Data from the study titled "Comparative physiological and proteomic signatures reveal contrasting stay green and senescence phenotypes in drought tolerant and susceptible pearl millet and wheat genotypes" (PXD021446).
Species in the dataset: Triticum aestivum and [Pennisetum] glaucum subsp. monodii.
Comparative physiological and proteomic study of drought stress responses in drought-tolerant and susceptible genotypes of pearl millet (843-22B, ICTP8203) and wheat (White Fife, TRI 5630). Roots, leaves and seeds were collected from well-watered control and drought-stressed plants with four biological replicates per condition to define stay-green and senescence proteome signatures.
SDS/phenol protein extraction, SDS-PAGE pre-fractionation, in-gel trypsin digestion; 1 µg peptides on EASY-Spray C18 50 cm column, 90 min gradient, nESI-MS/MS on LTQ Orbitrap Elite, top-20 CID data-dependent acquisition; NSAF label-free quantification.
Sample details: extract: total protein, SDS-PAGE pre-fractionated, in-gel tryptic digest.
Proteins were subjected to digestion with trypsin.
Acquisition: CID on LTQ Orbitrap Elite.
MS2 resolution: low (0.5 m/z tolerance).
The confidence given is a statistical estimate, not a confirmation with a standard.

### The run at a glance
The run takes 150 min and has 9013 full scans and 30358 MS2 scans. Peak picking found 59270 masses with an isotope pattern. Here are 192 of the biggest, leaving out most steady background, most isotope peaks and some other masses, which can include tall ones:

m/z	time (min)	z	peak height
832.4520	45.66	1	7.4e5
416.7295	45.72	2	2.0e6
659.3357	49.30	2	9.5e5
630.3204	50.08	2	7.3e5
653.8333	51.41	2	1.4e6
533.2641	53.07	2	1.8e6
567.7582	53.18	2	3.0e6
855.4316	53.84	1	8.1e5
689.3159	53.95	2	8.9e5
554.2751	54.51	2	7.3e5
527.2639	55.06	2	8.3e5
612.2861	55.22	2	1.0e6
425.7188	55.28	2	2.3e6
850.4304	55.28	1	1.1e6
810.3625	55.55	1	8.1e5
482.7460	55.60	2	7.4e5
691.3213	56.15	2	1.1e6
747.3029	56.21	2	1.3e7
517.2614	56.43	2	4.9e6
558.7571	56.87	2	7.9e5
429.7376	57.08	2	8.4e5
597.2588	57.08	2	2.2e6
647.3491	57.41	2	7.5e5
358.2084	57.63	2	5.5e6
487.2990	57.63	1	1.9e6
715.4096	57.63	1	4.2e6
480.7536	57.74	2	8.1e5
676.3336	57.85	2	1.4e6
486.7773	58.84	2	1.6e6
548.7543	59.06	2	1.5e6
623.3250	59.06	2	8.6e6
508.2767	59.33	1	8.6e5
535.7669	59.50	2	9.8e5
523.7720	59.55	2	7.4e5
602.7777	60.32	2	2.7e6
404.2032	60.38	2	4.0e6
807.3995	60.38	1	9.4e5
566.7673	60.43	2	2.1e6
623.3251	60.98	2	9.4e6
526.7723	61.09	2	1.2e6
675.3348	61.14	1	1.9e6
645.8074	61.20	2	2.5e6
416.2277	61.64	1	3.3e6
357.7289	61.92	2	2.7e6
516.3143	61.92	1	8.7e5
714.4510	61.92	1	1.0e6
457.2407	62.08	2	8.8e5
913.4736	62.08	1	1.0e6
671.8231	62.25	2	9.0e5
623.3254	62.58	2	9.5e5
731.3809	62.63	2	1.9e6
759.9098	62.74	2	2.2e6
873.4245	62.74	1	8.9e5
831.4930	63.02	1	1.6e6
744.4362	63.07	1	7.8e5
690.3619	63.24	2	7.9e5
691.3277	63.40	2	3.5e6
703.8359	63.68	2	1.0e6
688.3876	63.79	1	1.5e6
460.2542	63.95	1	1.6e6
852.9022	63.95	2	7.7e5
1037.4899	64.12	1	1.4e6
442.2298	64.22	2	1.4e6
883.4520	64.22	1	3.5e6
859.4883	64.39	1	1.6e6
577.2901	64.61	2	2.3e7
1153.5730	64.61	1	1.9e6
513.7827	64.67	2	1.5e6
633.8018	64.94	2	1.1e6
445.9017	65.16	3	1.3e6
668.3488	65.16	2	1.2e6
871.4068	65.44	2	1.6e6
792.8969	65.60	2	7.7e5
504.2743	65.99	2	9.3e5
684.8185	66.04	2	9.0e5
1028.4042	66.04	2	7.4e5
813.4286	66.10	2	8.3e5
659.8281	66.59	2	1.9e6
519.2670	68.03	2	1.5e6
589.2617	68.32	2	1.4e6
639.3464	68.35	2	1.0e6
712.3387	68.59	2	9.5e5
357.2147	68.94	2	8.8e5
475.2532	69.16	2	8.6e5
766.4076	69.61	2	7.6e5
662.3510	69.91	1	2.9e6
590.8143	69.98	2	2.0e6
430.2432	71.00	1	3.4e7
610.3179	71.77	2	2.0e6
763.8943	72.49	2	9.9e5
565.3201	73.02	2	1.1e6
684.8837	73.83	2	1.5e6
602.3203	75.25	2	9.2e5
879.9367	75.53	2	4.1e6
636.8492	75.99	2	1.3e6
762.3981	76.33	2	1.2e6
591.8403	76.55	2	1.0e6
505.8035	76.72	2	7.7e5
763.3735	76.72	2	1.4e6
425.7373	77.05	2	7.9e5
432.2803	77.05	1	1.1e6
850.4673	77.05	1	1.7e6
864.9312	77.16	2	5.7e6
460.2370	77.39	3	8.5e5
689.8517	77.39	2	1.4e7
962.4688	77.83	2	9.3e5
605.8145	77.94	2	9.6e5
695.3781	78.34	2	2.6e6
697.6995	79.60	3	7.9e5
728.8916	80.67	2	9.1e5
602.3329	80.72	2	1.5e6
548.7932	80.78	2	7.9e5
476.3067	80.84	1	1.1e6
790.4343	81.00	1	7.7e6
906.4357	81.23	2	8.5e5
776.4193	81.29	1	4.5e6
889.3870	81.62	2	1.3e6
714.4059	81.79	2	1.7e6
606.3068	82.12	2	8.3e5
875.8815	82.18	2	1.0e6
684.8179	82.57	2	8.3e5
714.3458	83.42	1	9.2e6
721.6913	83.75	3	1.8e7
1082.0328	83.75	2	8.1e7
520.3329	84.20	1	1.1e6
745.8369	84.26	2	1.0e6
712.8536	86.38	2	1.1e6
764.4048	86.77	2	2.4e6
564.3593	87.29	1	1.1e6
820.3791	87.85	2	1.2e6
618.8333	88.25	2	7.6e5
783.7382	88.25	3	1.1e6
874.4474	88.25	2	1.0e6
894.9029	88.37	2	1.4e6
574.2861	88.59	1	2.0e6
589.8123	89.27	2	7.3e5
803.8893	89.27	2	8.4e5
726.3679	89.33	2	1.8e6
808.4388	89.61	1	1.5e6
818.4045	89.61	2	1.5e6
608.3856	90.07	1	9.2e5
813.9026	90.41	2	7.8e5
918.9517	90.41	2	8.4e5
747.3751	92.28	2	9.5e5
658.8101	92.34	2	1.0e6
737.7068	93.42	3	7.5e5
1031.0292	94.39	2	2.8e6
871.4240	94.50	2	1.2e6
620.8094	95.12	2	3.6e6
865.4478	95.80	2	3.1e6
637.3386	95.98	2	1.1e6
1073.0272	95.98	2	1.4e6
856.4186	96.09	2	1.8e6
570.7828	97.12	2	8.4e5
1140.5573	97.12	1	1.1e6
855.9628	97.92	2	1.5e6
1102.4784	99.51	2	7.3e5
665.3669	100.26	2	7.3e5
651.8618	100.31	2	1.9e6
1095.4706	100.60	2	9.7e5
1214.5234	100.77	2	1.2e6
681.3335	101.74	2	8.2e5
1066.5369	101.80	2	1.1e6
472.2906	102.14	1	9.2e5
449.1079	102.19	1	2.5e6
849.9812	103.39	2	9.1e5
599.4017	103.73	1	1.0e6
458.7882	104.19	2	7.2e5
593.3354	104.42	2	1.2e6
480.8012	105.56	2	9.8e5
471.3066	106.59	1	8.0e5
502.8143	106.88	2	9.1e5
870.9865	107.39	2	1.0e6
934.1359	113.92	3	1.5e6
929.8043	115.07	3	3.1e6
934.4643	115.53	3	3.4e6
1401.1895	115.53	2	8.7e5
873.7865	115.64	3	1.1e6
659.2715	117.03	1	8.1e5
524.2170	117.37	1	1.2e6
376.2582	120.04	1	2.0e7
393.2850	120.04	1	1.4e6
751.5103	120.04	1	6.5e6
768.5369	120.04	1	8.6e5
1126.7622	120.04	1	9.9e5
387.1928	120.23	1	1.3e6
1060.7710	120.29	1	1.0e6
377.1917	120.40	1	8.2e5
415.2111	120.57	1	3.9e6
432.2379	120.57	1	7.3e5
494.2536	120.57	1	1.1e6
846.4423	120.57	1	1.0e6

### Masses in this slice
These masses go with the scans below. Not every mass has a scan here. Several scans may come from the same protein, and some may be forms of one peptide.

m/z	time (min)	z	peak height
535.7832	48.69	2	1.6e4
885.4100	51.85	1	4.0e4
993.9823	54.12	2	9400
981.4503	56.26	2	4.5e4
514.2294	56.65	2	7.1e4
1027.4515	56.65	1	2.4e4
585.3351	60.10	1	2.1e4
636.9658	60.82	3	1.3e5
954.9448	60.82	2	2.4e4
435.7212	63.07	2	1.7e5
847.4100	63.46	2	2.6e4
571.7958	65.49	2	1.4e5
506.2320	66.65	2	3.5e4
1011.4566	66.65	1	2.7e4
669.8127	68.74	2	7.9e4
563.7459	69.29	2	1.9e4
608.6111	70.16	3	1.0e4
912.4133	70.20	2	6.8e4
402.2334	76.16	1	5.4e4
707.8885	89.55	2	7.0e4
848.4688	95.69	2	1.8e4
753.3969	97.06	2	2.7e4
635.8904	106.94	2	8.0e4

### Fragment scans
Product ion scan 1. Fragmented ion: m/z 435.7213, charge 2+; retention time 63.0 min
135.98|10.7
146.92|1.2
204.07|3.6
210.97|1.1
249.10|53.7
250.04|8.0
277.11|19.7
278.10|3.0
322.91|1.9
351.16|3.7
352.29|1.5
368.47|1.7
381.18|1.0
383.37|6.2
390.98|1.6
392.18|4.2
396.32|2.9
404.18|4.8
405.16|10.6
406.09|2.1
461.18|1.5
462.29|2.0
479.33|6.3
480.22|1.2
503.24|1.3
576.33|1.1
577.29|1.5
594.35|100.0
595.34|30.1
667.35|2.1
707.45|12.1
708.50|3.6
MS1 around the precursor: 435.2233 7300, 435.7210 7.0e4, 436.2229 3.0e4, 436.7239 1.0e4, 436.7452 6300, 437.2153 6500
Labelled peaks: 204.07 (y(2)); 249.10 (a(2)); 277.11 (b(2)); 351.16 (y(3)); 392.18 (b(3)); 462.29 (y(4)-NH3); 479.33 (y(4)); 480.22 (y(4) isotope); 594.35 (y(5)); 595.34 (y(5) isotope); 667.35 (b(5)); 707.45 (y(6)); 708.50 (y(6) isotope)
Call: YLDQFGK
Reliability: confident
From: ALOG domain-containing protein (LOC123052627, A0A3B5Y0E2, Triticum aestivum)

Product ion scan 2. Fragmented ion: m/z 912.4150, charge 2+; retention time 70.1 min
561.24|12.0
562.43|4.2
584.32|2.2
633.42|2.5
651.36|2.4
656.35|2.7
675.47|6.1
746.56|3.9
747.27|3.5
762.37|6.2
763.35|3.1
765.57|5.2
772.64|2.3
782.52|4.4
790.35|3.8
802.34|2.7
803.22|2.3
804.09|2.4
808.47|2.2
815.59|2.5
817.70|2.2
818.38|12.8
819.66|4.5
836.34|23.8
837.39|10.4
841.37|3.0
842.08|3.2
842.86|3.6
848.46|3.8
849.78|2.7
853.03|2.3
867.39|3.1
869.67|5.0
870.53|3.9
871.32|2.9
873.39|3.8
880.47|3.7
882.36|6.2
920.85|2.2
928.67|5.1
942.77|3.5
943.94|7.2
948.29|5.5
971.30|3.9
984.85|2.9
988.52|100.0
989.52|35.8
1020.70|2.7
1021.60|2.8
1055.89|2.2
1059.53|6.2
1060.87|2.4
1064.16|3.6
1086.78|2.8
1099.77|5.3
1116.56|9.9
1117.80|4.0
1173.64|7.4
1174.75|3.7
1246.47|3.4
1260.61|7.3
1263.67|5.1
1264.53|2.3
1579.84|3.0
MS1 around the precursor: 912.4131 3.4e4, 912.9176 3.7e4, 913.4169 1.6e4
Labelled peaks: 561.24 (y(5)); 562.43 (y(5) isotope); 651.36 (b(6)); 675.47 (y(6)); 747.27 (b(8)-H2O); 762.37 (y(7)); 763.35 (y(7) isotope); 818.38 (b(9)-H2O); 836.34 (b(9)); 837.39 (b(9) isotope); 841.37 (y(16)++); 873.39 (y(8)-H2O); 988.52 (y(9)); 989.52 (y(9) isotope); 1059.53 (y(10)); 1116.56 (y(11)); 1173.64 (y(12)); 1174.75 (y(12) isotope); 1246.47 (b(13)-NH3); 1260.61 (y(13)); 1263.67 (b(13)); 1264.53 (b(13) isotope)
Call: AAYEESGGAPESNPFAAR
Reliability: confident
From: a variant or close relative of ALOG domain-containing protein (LOC123052627, A0A3B5Y0E2, Triticum aestivum)

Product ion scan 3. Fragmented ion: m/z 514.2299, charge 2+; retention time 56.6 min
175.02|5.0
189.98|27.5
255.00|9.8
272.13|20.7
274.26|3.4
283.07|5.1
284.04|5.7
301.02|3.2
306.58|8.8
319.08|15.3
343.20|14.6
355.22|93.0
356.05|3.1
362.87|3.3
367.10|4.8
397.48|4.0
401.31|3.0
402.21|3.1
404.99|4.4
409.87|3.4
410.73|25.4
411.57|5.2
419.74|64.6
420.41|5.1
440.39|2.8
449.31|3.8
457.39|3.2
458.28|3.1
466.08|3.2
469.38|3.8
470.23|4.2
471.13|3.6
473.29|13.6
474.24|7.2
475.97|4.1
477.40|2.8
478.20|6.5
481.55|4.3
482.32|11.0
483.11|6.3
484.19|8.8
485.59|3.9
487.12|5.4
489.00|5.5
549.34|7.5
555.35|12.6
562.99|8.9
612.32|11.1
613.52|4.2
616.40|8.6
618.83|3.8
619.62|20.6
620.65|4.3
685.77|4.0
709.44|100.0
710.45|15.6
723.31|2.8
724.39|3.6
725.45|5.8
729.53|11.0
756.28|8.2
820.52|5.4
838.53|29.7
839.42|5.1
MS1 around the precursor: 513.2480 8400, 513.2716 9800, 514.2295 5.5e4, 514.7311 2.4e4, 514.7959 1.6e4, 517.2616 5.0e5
Labelled peaks: 175.02 (y(1)); 189.98 (b(1)); 255.00 (y(2)-NH3); 272.13 (y(2)); 301.02 (b(2)-H2O); 306.58 (y(6)++); 319.08 (b(2)); 343.20 (y(3)); 355.22 (y(7)++); 410.73 (y(8)-H2O++); 419.74 (y(8)++); 473.29 (b(4)); 555.35 (y(5)); 612.32 (y(6)); 613.52 (y(6) isotope); 709.44 (y(7)); 710.45 (y(7) isotope); 756.28 (b(7)); 838.53 (y(8)); 839.42 (y(8) isotope)
Call: (+42.01)-M(+15.99)EPGPDAPR
Reliability: confident
From: a variant or close relative of ALOG domain-containing protein (LOC123052627, A0A3B5Y0E2, Triticum aestivum)

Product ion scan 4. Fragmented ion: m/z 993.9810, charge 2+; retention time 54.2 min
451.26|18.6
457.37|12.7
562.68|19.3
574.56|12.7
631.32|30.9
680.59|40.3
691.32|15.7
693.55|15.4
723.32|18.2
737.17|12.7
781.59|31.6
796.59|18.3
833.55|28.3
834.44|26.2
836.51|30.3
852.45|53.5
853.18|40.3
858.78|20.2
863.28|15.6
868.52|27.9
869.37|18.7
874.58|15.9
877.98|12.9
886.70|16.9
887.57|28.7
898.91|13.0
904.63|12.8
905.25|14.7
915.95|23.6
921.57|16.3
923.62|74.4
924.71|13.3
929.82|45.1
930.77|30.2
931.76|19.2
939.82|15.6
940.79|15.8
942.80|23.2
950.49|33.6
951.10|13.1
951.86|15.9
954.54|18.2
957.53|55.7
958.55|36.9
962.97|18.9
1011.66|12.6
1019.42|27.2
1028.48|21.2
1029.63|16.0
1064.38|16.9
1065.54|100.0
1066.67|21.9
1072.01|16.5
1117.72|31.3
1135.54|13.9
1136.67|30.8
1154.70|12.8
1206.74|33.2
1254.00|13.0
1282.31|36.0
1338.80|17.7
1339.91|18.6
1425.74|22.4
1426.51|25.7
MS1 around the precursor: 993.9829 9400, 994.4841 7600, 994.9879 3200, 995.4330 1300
Labelled peaks: 631.32 (b(8)-H2O); 680.59 (y(6)); 781.59 (y(7)); 833.55 (b(10)-H2O); 852.45 (y(8)); 904.63 (b(11)-H2O); 923.62 (y(9)); 924.71 (y(9) isotope); 950.49 (y(21)++); 1065.54 (y(11)); 1066.67 (y(11) isotope); 1117.72 (b(14)-H2O); 1135.54 (b(14)); 1136.67 (y(12)); 1206.74 (b(15)); 1338.80 (y(14)); 1339.91 (y(14) isotope); 1425.74 (y(15))
Call: SSSAGATSTTAAAAATTTTTTR
Reliability: probable
From: ALOG domain-containing protein (LOC123052627, A0A3B5Y0E2, Triticum aestivum)

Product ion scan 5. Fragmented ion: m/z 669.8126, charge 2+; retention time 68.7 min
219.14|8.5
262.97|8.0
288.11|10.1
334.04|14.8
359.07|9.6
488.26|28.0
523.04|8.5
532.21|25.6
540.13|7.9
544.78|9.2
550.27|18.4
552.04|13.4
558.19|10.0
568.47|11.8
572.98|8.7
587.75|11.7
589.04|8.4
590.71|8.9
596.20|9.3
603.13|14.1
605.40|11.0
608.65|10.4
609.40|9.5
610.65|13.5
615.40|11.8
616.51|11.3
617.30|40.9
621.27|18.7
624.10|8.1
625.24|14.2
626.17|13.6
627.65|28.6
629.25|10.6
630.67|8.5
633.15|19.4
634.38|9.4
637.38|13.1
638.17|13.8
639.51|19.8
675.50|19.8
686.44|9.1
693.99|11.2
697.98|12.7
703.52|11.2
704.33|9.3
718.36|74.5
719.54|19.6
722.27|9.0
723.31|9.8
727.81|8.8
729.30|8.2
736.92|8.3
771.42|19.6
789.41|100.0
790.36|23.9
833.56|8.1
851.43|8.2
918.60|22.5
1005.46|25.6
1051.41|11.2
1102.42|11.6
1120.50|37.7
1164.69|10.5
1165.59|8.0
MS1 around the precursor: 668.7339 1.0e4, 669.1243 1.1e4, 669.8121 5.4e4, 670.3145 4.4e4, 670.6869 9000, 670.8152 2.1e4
Labelled peaks: 219.14 (b(2)); 288.11 (y(2)); 334.04 (b(3)); 488.26 (y(4)); 532.21 (b(5)-H2O); 550.27 (b(5)); 603.13 (b(6)-H2O); 617.30 (y(5)); 621.27 (b(6)); 718.36 (y(6)); 719.54 (y(6) isotope); 722.27 (b(7)); 771.42 (y(7)-H2O); 789.41 (y(7)); 790.36 (y(7) isotope); 851.43 (b(8)); 1005.46 (y(9)); 1051.41 (b(10)); 1120.50 (y(10))
Call: AFDSEATEEALR
Reliability: confident
From: Pyruvate kinase (LOC123069694, A0A3B6FLR2, Triticum aestivum)

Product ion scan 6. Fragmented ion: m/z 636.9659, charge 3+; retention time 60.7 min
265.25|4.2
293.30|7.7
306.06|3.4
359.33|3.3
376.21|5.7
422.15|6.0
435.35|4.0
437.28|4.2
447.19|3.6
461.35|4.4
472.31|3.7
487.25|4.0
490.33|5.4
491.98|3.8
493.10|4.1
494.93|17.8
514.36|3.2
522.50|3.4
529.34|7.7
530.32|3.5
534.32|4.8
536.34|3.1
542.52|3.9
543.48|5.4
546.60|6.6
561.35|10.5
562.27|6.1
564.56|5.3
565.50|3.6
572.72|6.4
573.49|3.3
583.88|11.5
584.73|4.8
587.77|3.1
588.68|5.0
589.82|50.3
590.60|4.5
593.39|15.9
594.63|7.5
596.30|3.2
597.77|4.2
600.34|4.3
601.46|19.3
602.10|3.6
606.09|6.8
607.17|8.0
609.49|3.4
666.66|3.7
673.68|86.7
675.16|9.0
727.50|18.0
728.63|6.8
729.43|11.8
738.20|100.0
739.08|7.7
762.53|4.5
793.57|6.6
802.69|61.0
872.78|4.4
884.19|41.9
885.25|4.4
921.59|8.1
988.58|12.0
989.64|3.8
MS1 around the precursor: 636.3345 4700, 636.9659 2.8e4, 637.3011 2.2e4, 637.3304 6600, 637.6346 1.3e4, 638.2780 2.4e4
Labelled peaks: 306.06 (b(3)); 435.35 (b(4)); 494.93 (y(9)++); 561.35 (y(5)); 583.88 (y(16)-H2O+++); 589.82 (y(16)+++); 601.46 (y(11)++); 673.68 (y(13)++); 675.16 (b(13)++ or y(6)); 738.20 (y(14)++); 762.53 (y(7)); 802.69 (y(15)++); 884.19 (y(16)++); 921.59 (b(9)); 988.58 (y(9)); 989.64 (y(9) isotope)
Call: AAYEESGGRPESNPFAAR
Reliability: confident
From: ALOG domain-containing protein (LOC123052627, A0A3B5Y0E2, Triticum aestivum)

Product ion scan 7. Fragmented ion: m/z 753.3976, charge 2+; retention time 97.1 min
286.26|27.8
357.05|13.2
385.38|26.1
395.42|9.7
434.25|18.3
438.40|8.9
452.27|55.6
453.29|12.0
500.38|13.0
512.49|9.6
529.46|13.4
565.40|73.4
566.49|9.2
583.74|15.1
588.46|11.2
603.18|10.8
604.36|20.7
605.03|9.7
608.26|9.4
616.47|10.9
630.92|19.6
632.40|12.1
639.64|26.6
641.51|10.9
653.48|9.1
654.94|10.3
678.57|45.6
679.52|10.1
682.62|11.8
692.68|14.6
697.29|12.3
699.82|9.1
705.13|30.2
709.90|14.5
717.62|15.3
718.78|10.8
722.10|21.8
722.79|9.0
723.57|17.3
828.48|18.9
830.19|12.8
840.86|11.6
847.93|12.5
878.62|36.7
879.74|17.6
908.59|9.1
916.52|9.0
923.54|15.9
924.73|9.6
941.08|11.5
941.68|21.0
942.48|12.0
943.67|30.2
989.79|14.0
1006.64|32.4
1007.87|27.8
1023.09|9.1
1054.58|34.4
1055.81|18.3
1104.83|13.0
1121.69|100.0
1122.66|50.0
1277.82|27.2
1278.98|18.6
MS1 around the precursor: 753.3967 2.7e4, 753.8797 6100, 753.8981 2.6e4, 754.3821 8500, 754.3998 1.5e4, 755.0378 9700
Labelled peaks: 286.26 (b(3)); 385.38 (b(4)); 395.42 (y(3)); 452.27 (y(4)); 453.29 (y(4) isotope); 500.38 (b(5)); 565.40 (y(5)); 566.49 (y(5) isotope); 639.64 (y(12)++); 678.57 (y(6)); 679.52 (y(6) isotope); 828.48 (b(8)); 878.62 (y(8)); 879.74 (y(8) isotope); 923.54 (b(9)-H2O); 924.73 (b(9)-H2O isotope); 941.68 (b(9)); 1006.64 (y(9)); 1054.58 (b(10)); 1121.69 (y(10)); 1122.66 (y(10) isotope); 1277.82 (y(12)); 1278.98 (y(12) isotope)
Call: DLGVDQEALLGTFK
Reliability: confident
From: Fe2OG dioxygenase domain-containing protein (LOC123052579, A0A3B5Y1H5, Triticum aestivum)

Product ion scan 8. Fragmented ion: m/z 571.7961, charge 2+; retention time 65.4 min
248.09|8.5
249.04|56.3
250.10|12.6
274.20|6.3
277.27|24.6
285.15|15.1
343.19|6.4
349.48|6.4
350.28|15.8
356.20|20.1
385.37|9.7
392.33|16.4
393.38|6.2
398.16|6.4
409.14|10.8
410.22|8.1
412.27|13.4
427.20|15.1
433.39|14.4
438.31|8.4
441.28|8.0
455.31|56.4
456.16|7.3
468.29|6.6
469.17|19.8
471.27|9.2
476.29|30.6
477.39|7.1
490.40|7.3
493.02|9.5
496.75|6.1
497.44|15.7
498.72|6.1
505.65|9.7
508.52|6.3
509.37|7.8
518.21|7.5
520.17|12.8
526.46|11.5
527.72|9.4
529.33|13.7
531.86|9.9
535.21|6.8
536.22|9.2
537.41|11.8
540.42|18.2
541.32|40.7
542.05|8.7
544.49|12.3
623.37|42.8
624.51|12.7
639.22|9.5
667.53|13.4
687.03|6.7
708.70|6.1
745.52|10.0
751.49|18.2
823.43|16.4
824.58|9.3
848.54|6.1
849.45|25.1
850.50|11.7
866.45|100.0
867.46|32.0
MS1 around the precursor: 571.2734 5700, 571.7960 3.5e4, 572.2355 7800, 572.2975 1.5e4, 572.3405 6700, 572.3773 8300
Compared with scan 1, this peptide measures about 272.15 Da heavier. Recurring here: that scan's b(2), b(3) and b(5). Shifted by that mass: that scan's y(2) to 476.29 (y(4) here), y(3) to 623.37 (y(5) here), y(4) to 751.49 (y(6) here), y(5) to 866.45 (y(7) here).
Labelled peaks: 248.09 (y(2)); 249.04 (a(2)); 277.27 (b(2)); 392.33 (b(3)); 393.38 (b(3) isotope); 476.29 (y(4)); 477.39 (y(4) isotope); 520.17 (b(4)); 623.37 (y(5)); 624.51 (y(5) isotope); 667.53 (b(5)); 751.49 (y(6)); 848.54 (y(7)-H2O); 849.45 (y(7)-NH3); 850.50 (y(7)-NH3 isotope); 866.45 (y(7)); 867.46 (y(7) isotope)
Call: YLDQFGK(+43.01)TK
Reliability: probable
From: ALOG domain-containing protein (LOC123052627, A0A3B5Y0E2, Triticum aestivum)

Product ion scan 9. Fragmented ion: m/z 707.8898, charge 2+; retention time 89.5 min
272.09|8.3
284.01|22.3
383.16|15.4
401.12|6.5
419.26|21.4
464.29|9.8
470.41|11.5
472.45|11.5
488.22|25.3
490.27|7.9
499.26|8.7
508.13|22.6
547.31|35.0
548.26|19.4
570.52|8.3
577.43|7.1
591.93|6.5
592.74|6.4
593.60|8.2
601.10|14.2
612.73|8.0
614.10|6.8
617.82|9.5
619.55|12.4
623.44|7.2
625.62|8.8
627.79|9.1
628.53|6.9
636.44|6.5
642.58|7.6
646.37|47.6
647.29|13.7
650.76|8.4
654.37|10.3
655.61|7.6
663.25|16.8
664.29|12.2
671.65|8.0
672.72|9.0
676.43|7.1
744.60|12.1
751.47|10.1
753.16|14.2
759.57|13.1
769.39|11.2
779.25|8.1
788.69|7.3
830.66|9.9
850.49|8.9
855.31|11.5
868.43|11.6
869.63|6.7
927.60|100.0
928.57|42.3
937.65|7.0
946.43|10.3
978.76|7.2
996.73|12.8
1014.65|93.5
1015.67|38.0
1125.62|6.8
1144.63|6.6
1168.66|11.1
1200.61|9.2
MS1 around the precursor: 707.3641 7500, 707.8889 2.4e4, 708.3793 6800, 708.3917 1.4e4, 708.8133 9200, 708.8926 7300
Labelled peaks: 272.09 (y(2)); 383.16 (b(4)-H2O); 419.26 (y(3)); 464.29 (y(9)++); 488.22 (b(5)); 490.27 (y(4)); 547.31 (y(5)); 591.93 (y(12)-H2O++); 601.10 (y(12)++); 646.37 (y(6)); 647.29 (y(6) isotope); 751.47 (b(8)-H2O); 759.57 (y(7)); 769.39 (b(8)); 850.49 (b(9)-H2O); 868.43 (b(9)); 869.63 (b(9) isotope); 927.60 (y(9)); 928.57 (y(9) isotope); 1014.65 (y(10)); 1015.67 (y(10) isotope); 1125.62 (b(12)-H2O); 1200.61 (y(12))
Call: DVSVSPAIVGAFPR
Reliability: confident
From: a variant or close relative of Ubiquinone biosynthesis protein (CFC21_108762, A0A9R1MJ19, Triticum aestivum)

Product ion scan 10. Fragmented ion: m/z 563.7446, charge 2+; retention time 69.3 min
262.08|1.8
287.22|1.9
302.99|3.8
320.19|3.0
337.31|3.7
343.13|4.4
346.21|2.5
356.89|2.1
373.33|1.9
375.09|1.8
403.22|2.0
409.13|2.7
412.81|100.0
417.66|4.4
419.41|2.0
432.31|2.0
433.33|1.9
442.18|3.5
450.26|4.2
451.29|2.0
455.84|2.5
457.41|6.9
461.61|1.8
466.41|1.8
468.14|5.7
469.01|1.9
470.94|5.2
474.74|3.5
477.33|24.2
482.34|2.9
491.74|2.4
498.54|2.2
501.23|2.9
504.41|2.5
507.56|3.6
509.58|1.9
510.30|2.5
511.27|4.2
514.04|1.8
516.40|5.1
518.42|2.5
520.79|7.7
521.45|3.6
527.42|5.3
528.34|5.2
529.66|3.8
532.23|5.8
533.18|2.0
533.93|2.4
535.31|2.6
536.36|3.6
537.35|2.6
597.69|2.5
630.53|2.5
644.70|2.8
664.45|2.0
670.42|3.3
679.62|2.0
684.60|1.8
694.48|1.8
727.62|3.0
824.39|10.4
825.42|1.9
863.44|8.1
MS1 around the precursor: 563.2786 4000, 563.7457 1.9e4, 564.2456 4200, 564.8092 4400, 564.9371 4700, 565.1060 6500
Labelled peaks: 302.99 (b(2)); 343.13 (y(3)); 412.81 (y(8)++); 477.33 (y(9)++); 670.42 (y(6)); 824.39 (y(8)); 825.42 (y(8) isotope)
Call: (+42.01)-MEPGPDDAPR
Reliability: possible
From: ALOG domain-containing protein (LOC123052627, A0A3B5Y0E2, Triticum aestivum), if the peptide is right

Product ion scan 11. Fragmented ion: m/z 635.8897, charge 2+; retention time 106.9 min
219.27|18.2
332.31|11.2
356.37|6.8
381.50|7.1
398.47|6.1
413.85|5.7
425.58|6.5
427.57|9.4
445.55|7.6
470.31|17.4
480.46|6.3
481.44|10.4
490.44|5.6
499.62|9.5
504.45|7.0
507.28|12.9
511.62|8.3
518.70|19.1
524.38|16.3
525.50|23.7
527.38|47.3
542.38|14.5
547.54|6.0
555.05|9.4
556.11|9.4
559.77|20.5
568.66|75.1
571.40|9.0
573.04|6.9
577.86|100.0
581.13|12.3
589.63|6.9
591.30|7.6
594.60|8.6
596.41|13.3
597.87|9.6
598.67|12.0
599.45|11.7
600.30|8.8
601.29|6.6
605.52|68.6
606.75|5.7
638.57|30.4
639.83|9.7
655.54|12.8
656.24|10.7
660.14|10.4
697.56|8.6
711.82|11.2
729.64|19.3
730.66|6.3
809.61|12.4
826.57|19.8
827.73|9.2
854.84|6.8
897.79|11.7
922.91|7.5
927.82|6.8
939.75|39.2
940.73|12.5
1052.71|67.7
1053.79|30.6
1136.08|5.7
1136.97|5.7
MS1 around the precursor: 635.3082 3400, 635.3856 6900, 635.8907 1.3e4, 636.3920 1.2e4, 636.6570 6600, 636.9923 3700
Labelled peaks: 219.27 (y(2)); 332.31 (y(3)); 356.37 (b(4)); 413.85 (b(8)++); 445.55 (y(4)); 524.38 (b(6)-H2O); 542.38 (b(6)); 655.54 (b(7)); 729.64 (y(6)); 730.66 (y(6) isotope); 809.61 (b(8)-NH3); 826.57 (b(8)); 827.73 (b(8) isotope); 939.75 (b(9)); 940.73 (b(9) isotope); 1052.71 (b(10)); 1053.79 (b(10) isotope)
Call: IGNASVIK(+43.01)LLTV
Reliability: probable
From: Pyruvate kinase (LOC123069694, A0A3B6FLR2, Triticum aestivum)

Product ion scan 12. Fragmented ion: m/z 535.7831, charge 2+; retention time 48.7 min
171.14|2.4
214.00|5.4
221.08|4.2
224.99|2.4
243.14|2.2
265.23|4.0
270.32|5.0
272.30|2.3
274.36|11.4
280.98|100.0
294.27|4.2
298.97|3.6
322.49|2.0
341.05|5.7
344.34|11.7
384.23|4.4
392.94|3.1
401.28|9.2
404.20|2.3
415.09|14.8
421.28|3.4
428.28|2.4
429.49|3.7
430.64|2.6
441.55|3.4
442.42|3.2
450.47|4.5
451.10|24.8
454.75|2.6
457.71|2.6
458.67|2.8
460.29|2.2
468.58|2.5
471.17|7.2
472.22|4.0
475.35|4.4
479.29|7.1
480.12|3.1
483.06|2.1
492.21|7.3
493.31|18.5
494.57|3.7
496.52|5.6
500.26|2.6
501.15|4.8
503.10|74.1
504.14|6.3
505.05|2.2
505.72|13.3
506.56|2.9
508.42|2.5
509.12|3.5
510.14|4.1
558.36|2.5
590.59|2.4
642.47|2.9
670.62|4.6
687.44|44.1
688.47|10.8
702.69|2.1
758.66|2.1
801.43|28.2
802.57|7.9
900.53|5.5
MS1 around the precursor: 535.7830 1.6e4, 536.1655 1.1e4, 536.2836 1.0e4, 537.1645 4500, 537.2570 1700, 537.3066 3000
Labelled peaks: 171.14 (b(2)); 270.32 (b(3)); 344.34 (y(5)++); 384.23 (b(4)); 401.28 (y(6)++); 451.10 (y(7)++); 475.35 (y(3)); 687.44 (y(5)); 688.47 (y(5) isotope); 801.43 (y(6)); 802.57 (y(6) isotope); 900.53 (y(7))
Call: AVVNPDK(+43.01)ER
Reliability: probable
From: Fe2OG dioxygenase domain-containing protein (LOC123052579, A0A3B5Y1H5, Triticum aestivum)

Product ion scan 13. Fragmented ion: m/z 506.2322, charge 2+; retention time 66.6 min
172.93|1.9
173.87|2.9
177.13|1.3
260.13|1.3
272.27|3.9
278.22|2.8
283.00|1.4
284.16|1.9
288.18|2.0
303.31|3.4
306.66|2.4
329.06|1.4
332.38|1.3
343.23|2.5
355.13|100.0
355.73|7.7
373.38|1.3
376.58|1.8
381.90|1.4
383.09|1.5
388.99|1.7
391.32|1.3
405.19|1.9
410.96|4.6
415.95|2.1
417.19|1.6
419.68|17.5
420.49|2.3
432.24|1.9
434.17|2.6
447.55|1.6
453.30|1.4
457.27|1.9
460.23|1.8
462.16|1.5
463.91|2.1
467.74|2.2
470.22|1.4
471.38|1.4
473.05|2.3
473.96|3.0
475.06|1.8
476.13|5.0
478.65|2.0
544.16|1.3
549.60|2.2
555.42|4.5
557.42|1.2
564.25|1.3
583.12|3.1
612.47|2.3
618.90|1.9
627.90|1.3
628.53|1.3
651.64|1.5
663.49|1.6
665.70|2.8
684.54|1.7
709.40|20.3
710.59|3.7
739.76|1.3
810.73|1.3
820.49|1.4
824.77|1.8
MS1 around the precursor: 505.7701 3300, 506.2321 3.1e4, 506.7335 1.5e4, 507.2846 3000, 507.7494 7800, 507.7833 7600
Against scan 3, the neutral mass is about 16.00 Da lighter. The peaks in common include that scan's y(2), y(3), y(5), y(6), y(7), y(7)++ and y(8)++. Shifted by that mass: that scan's b(2) to 303.31.
Labelled peaks: 272.27 (y(2)); 278.22 (y(5)++); 303.31 (b(2)); 343.23 (y(3)); 355.13 (y(7)++); 419.68 (y(8)++); 555.42 (y(5)); 612.47 (y(6)); 709.40 (y(7)); 710.59 (y(7) isotope)
Call: (+42.01)-MEPGPDAPR
Reliability: probable
From: a variant or close relative of ALOG domain-containing protein (LOC123052627, A0A3B5Y0E2, Triticum aestivum)

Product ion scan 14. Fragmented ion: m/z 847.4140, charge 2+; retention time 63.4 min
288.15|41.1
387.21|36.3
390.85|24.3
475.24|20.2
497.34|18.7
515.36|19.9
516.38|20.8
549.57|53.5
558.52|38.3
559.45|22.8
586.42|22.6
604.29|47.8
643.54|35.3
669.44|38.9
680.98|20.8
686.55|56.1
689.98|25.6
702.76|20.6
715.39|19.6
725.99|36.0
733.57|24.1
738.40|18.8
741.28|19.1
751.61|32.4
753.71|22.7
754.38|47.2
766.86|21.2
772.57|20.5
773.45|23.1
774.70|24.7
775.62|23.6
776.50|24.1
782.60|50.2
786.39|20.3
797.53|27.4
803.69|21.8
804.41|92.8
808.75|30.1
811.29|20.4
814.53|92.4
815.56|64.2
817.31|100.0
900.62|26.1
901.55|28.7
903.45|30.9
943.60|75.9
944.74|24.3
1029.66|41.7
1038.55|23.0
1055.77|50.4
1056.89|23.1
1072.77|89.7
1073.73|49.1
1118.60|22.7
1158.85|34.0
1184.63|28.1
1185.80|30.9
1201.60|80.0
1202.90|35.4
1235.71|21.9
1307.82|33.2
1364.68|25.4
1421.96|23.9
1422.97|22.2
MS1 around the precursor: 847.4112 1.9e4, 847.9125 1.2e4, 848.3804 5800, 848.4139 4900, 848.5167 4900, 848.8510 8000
Labelled peaks: 288.15 (y(2)); 387.21 (y(3)); 475.24 (b(6)-H2O); 558.52 (y(4)); 604.29 (b(7)-H2O); 686.55 (y(5)); 797.53 (y(6)-NH3); 814.53 (y(6)); 943.60 (y(7)); 944.74 (y(7) isotope); 1072.77 (y(8)); 1073.73 (y(8) isotope); 1118.60 (b(11)-H2O); 1184.63 (y(9)-NH3); 1201.60 (y(9)); 1307.82 (b(12)); 1364.68 (y(10)); 1421.96 (y(11)); 1422.97 (y(11) isotope)
Call: SGGAGYEEEQQK(+43.01)VLR
Reliability: probable
From: Ubiquinone biosynthesis protein (CFC21_108762, A0A9R1MJ19, Triticum aestivum)

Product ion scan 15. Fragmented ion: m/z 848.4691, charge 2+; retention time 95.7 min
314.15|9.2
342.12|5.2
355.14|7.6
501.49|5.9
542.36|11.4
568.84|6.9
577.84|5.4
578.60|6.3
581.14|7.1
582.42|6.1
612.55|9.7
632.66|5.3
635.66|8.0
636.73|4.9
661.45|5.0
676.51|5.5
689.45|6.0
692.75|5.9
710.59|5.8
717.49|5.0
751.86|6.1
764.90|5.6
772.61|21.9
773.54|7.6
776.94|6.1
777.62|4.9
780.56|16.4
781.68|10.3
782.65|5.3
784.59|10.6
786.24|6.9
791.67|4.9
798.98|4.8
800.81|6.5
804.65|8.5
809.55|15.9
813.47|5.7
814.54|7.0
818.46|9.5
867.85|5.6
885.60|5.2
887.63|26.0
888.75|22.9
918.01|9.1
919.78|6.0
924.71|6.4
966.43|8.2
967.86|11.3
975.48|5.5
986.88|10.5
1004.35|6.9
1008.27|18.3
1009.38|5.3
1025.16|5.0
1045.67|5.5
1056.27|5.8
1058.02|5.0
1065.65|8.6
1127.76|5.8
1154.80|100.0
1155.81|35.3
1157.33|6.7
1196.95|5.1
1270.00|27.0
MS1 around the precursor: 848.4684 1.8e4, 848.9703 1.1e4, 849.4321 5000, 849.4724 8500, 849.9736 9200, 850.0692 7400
Labelled peaks: 314.15 (b(3)); 501.49 (y(4)); 542.36 (b(5)); 635.66 (y(12)++); 710.59 (b(7)); 772.61 (y(7)); 773.54 (y(7) isotope); 791.67 (b(8)-H2O); 809.55 (b(8)); 887.63 (y(8)); 924.71 (b(9)); 986.88 (y(9)); 1065.65 (b(11)-NH3); 1154.80 (y(11)); 1155.81 (y(11) isotope); 1270.00 (y(12))
Call: AELLDPAVDGTLNVLR
Reliability: confident
From: NAD-dependent epimerase/dehydratase domain-containing protein (LOC123087590, A0A3B6I2T7, Triticum aestivum)

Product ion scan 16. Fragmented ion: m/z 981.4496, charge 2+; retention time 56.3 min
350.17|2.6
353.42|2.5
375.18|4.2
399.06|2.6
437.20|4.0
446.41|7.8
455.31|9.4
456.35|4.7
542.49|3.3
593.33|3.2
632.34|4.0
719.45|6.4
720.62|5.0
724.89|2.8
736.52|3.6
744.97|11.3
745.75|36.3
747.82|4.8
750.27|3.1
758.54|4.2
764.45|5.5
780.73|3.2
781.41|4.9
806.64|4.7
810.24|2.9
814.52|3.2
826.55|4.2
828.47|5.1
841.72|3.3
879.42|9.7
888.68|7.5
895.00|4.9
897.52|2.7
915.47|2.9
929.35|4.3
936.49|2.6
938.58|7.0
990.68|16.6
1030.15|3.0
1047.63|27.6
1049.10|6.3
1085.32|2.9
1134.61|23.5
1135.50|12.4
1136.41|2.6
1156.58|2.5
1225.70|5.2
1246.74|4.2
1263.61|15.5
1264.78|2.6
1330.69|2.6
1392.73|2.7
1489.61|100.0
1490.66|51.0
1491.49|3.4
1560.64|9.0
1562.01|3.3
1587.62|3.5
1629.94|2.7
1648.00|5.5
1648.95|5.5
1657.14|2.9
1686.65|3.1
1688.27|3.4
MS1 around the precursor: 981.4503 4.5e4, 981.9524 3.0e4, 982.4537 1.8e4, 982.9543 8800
Labelled peaks: 375.18 (y(3)); 446.41 (y(4)); 455.31 (b(6)-H2O); 719.45 (y(7)); 745.75 (y(15)++); 806.64 (y(8)); 828.47 (b(9)); 879.42 (y(19)-H2O++); 888.68 (y(19)++); 897.52 (b(10)-H2O); 915.47 (b(10)); 990.68 (y(10)); 1047.63 (y(11)); 1134.61 (y(12)); 1135.50 (y(12) isotope); 1156.58 (b(13)); 1225.70 (b(14)-H2O); 1246.74 (y(13)-NH3); 1263.61 (y(13)); 1264.78 (y(13) isotope); 1330.69 (b(15)); 1392.73 (y(14)); 1489.61 (y(15)); 1490.66 (y(15) isotope); 1560.64 (y(16)); 1587.62 (b(18)); 1629.94 (y(17)-H2O); 1648.00 (y(17)); 1648.95 (y(17) isotope); 1686.65 (b(19))
Call: GEGASAPEESGPSSSSVAVEK
Reliability: confident
From: ALOG domain-containing protein (LOC123052627, A0A3B5Y0E2, Triticum aestivum)

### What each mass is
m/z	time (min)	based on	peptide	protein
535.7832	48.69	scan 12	AVVNPDK(+43.01)ER	Fe2OG dioxygenase domain-containing protein (A0A3B5Y1H5)
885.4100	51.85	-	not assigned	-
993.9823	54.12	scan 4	SSSAGATSTTAAAAATTTTTTR	ALOG domain-containing protein (A0A3B5Y0E2)
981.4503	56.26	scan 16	GEGASAPEESGPSSSSVAVEK	ALOG domain-containing protein (A0A3B5Y0E2)
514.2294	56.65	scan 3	(+42.01)-M(+15.99)EPGPDAPR	a variant or close relative of ALOG domain-containing protein (A0A3B5Y0E2)
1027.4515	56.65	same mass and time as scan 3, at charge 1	(+42.01)-M(+15.99)EPGPDAPR	a variant or close relative of ALOG domain-containing protein (A0A3B5Y0E2)
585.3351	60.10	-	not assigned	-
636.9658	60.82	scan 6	AAYEESGGRPESNPFAAR	ALOG domain-containing protein (A0A3B5Y0E2)
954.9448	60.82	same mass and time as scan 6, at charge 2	AAYEESGGRPESNPFAAR	ALOG domain-containing protein (A0A3B5Y0E2)
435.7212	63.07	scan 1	YLDQFGK	ALOG domain-containing protein (A0A3B5Y0E2)
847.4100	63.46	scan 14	SGGAGYEEEQQK(+43.01)VLR	Ubiquinone biosynthesis protein (A0A9R1MJ19)
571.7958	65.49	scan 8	YLDQFGK(+43.01)TK	ALOG domain-containing protein (A0A3B5Y0E2)
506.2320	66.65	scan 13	(+42.01)-MEPGPDAPR	a variant or close relative of ALOG domain-containing protein (A0A3B5Y0E2)
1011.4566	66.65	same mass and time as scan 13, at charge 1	(+42.01)-MEPGPDAPR	a variant or close relative of ALOG domain-containing protein (A0A3B5Y0E2)
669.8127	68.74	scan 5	AFDSEATEEALR	Pyruvate kinase (A0A3B6FLR2)
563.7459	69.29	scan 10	(+42.01)-MEPGPDDAPR (uncertain)	ALOG domain-containing protein (A0A3B5Y0E2), if the peptide is right
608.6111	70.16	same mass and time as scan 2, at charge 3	AAYEESGGAPESNPFAAR	a variant or close relative of ALOG domain-containing protein (A0A3B5Y0E2)
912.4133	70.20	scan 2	AAYEESGGAPESNPFAAR	a variant or close relative of ALOG domain-containing protein (A0A3B5Y0E2)
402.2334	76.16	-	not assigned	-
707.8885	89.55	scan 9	DVSVSPAIVGAFPR	a variant or close relative of Ubiquinone biosynthesis protein (A0A9R1MJ19)
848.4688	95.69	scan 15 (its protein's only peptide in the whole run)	AELLDPAVDGTLNVLR	NAD-dependent epimerase/dehydratase domain-containing protein (A0A3B6I2T7) (rests on one peptide)
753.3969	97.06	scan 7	DLGVDQEALLGTFK	Fe2OG dioxygenase domain-containing protein (A0A3B5Y1H5)
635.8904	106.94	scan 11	IGNASVIK(+43.01)LLTV	Pyruvate kinase (A0A3B6FLR2)

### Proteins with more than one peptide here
- Scans 1, 2, 3, 4, 6, 8, 13 and 16: 7 peptides of ALOG domain-containing protein (LOC123052627, A0A3B5Y0E2, Triticum aestivum) or of its close relatives. Scan 10 may belong here too.
- Scans 5 and 11: 2 peptides of Pyruvate kinase (LOC123069694, A0A3B6FLR2, Triticum aestivum). These scans cover residues 477-488 and 512-523 of its 523 residues.
- Scans 7 and 12: 2 peptides of Fe2OG dioxygenase domain-containing protein (LOC123052579, A0A3B5Y1H5, Triticum aestivum). These scans cover residues 194-207 and 292-300 of its 354 residues.
- Scans 9 and 14: 2 peptides of Ubiquinone biosynthesis protein (CFC21_108762, A0A9R1MJ19, Triticum aestivum) or of its close relatives.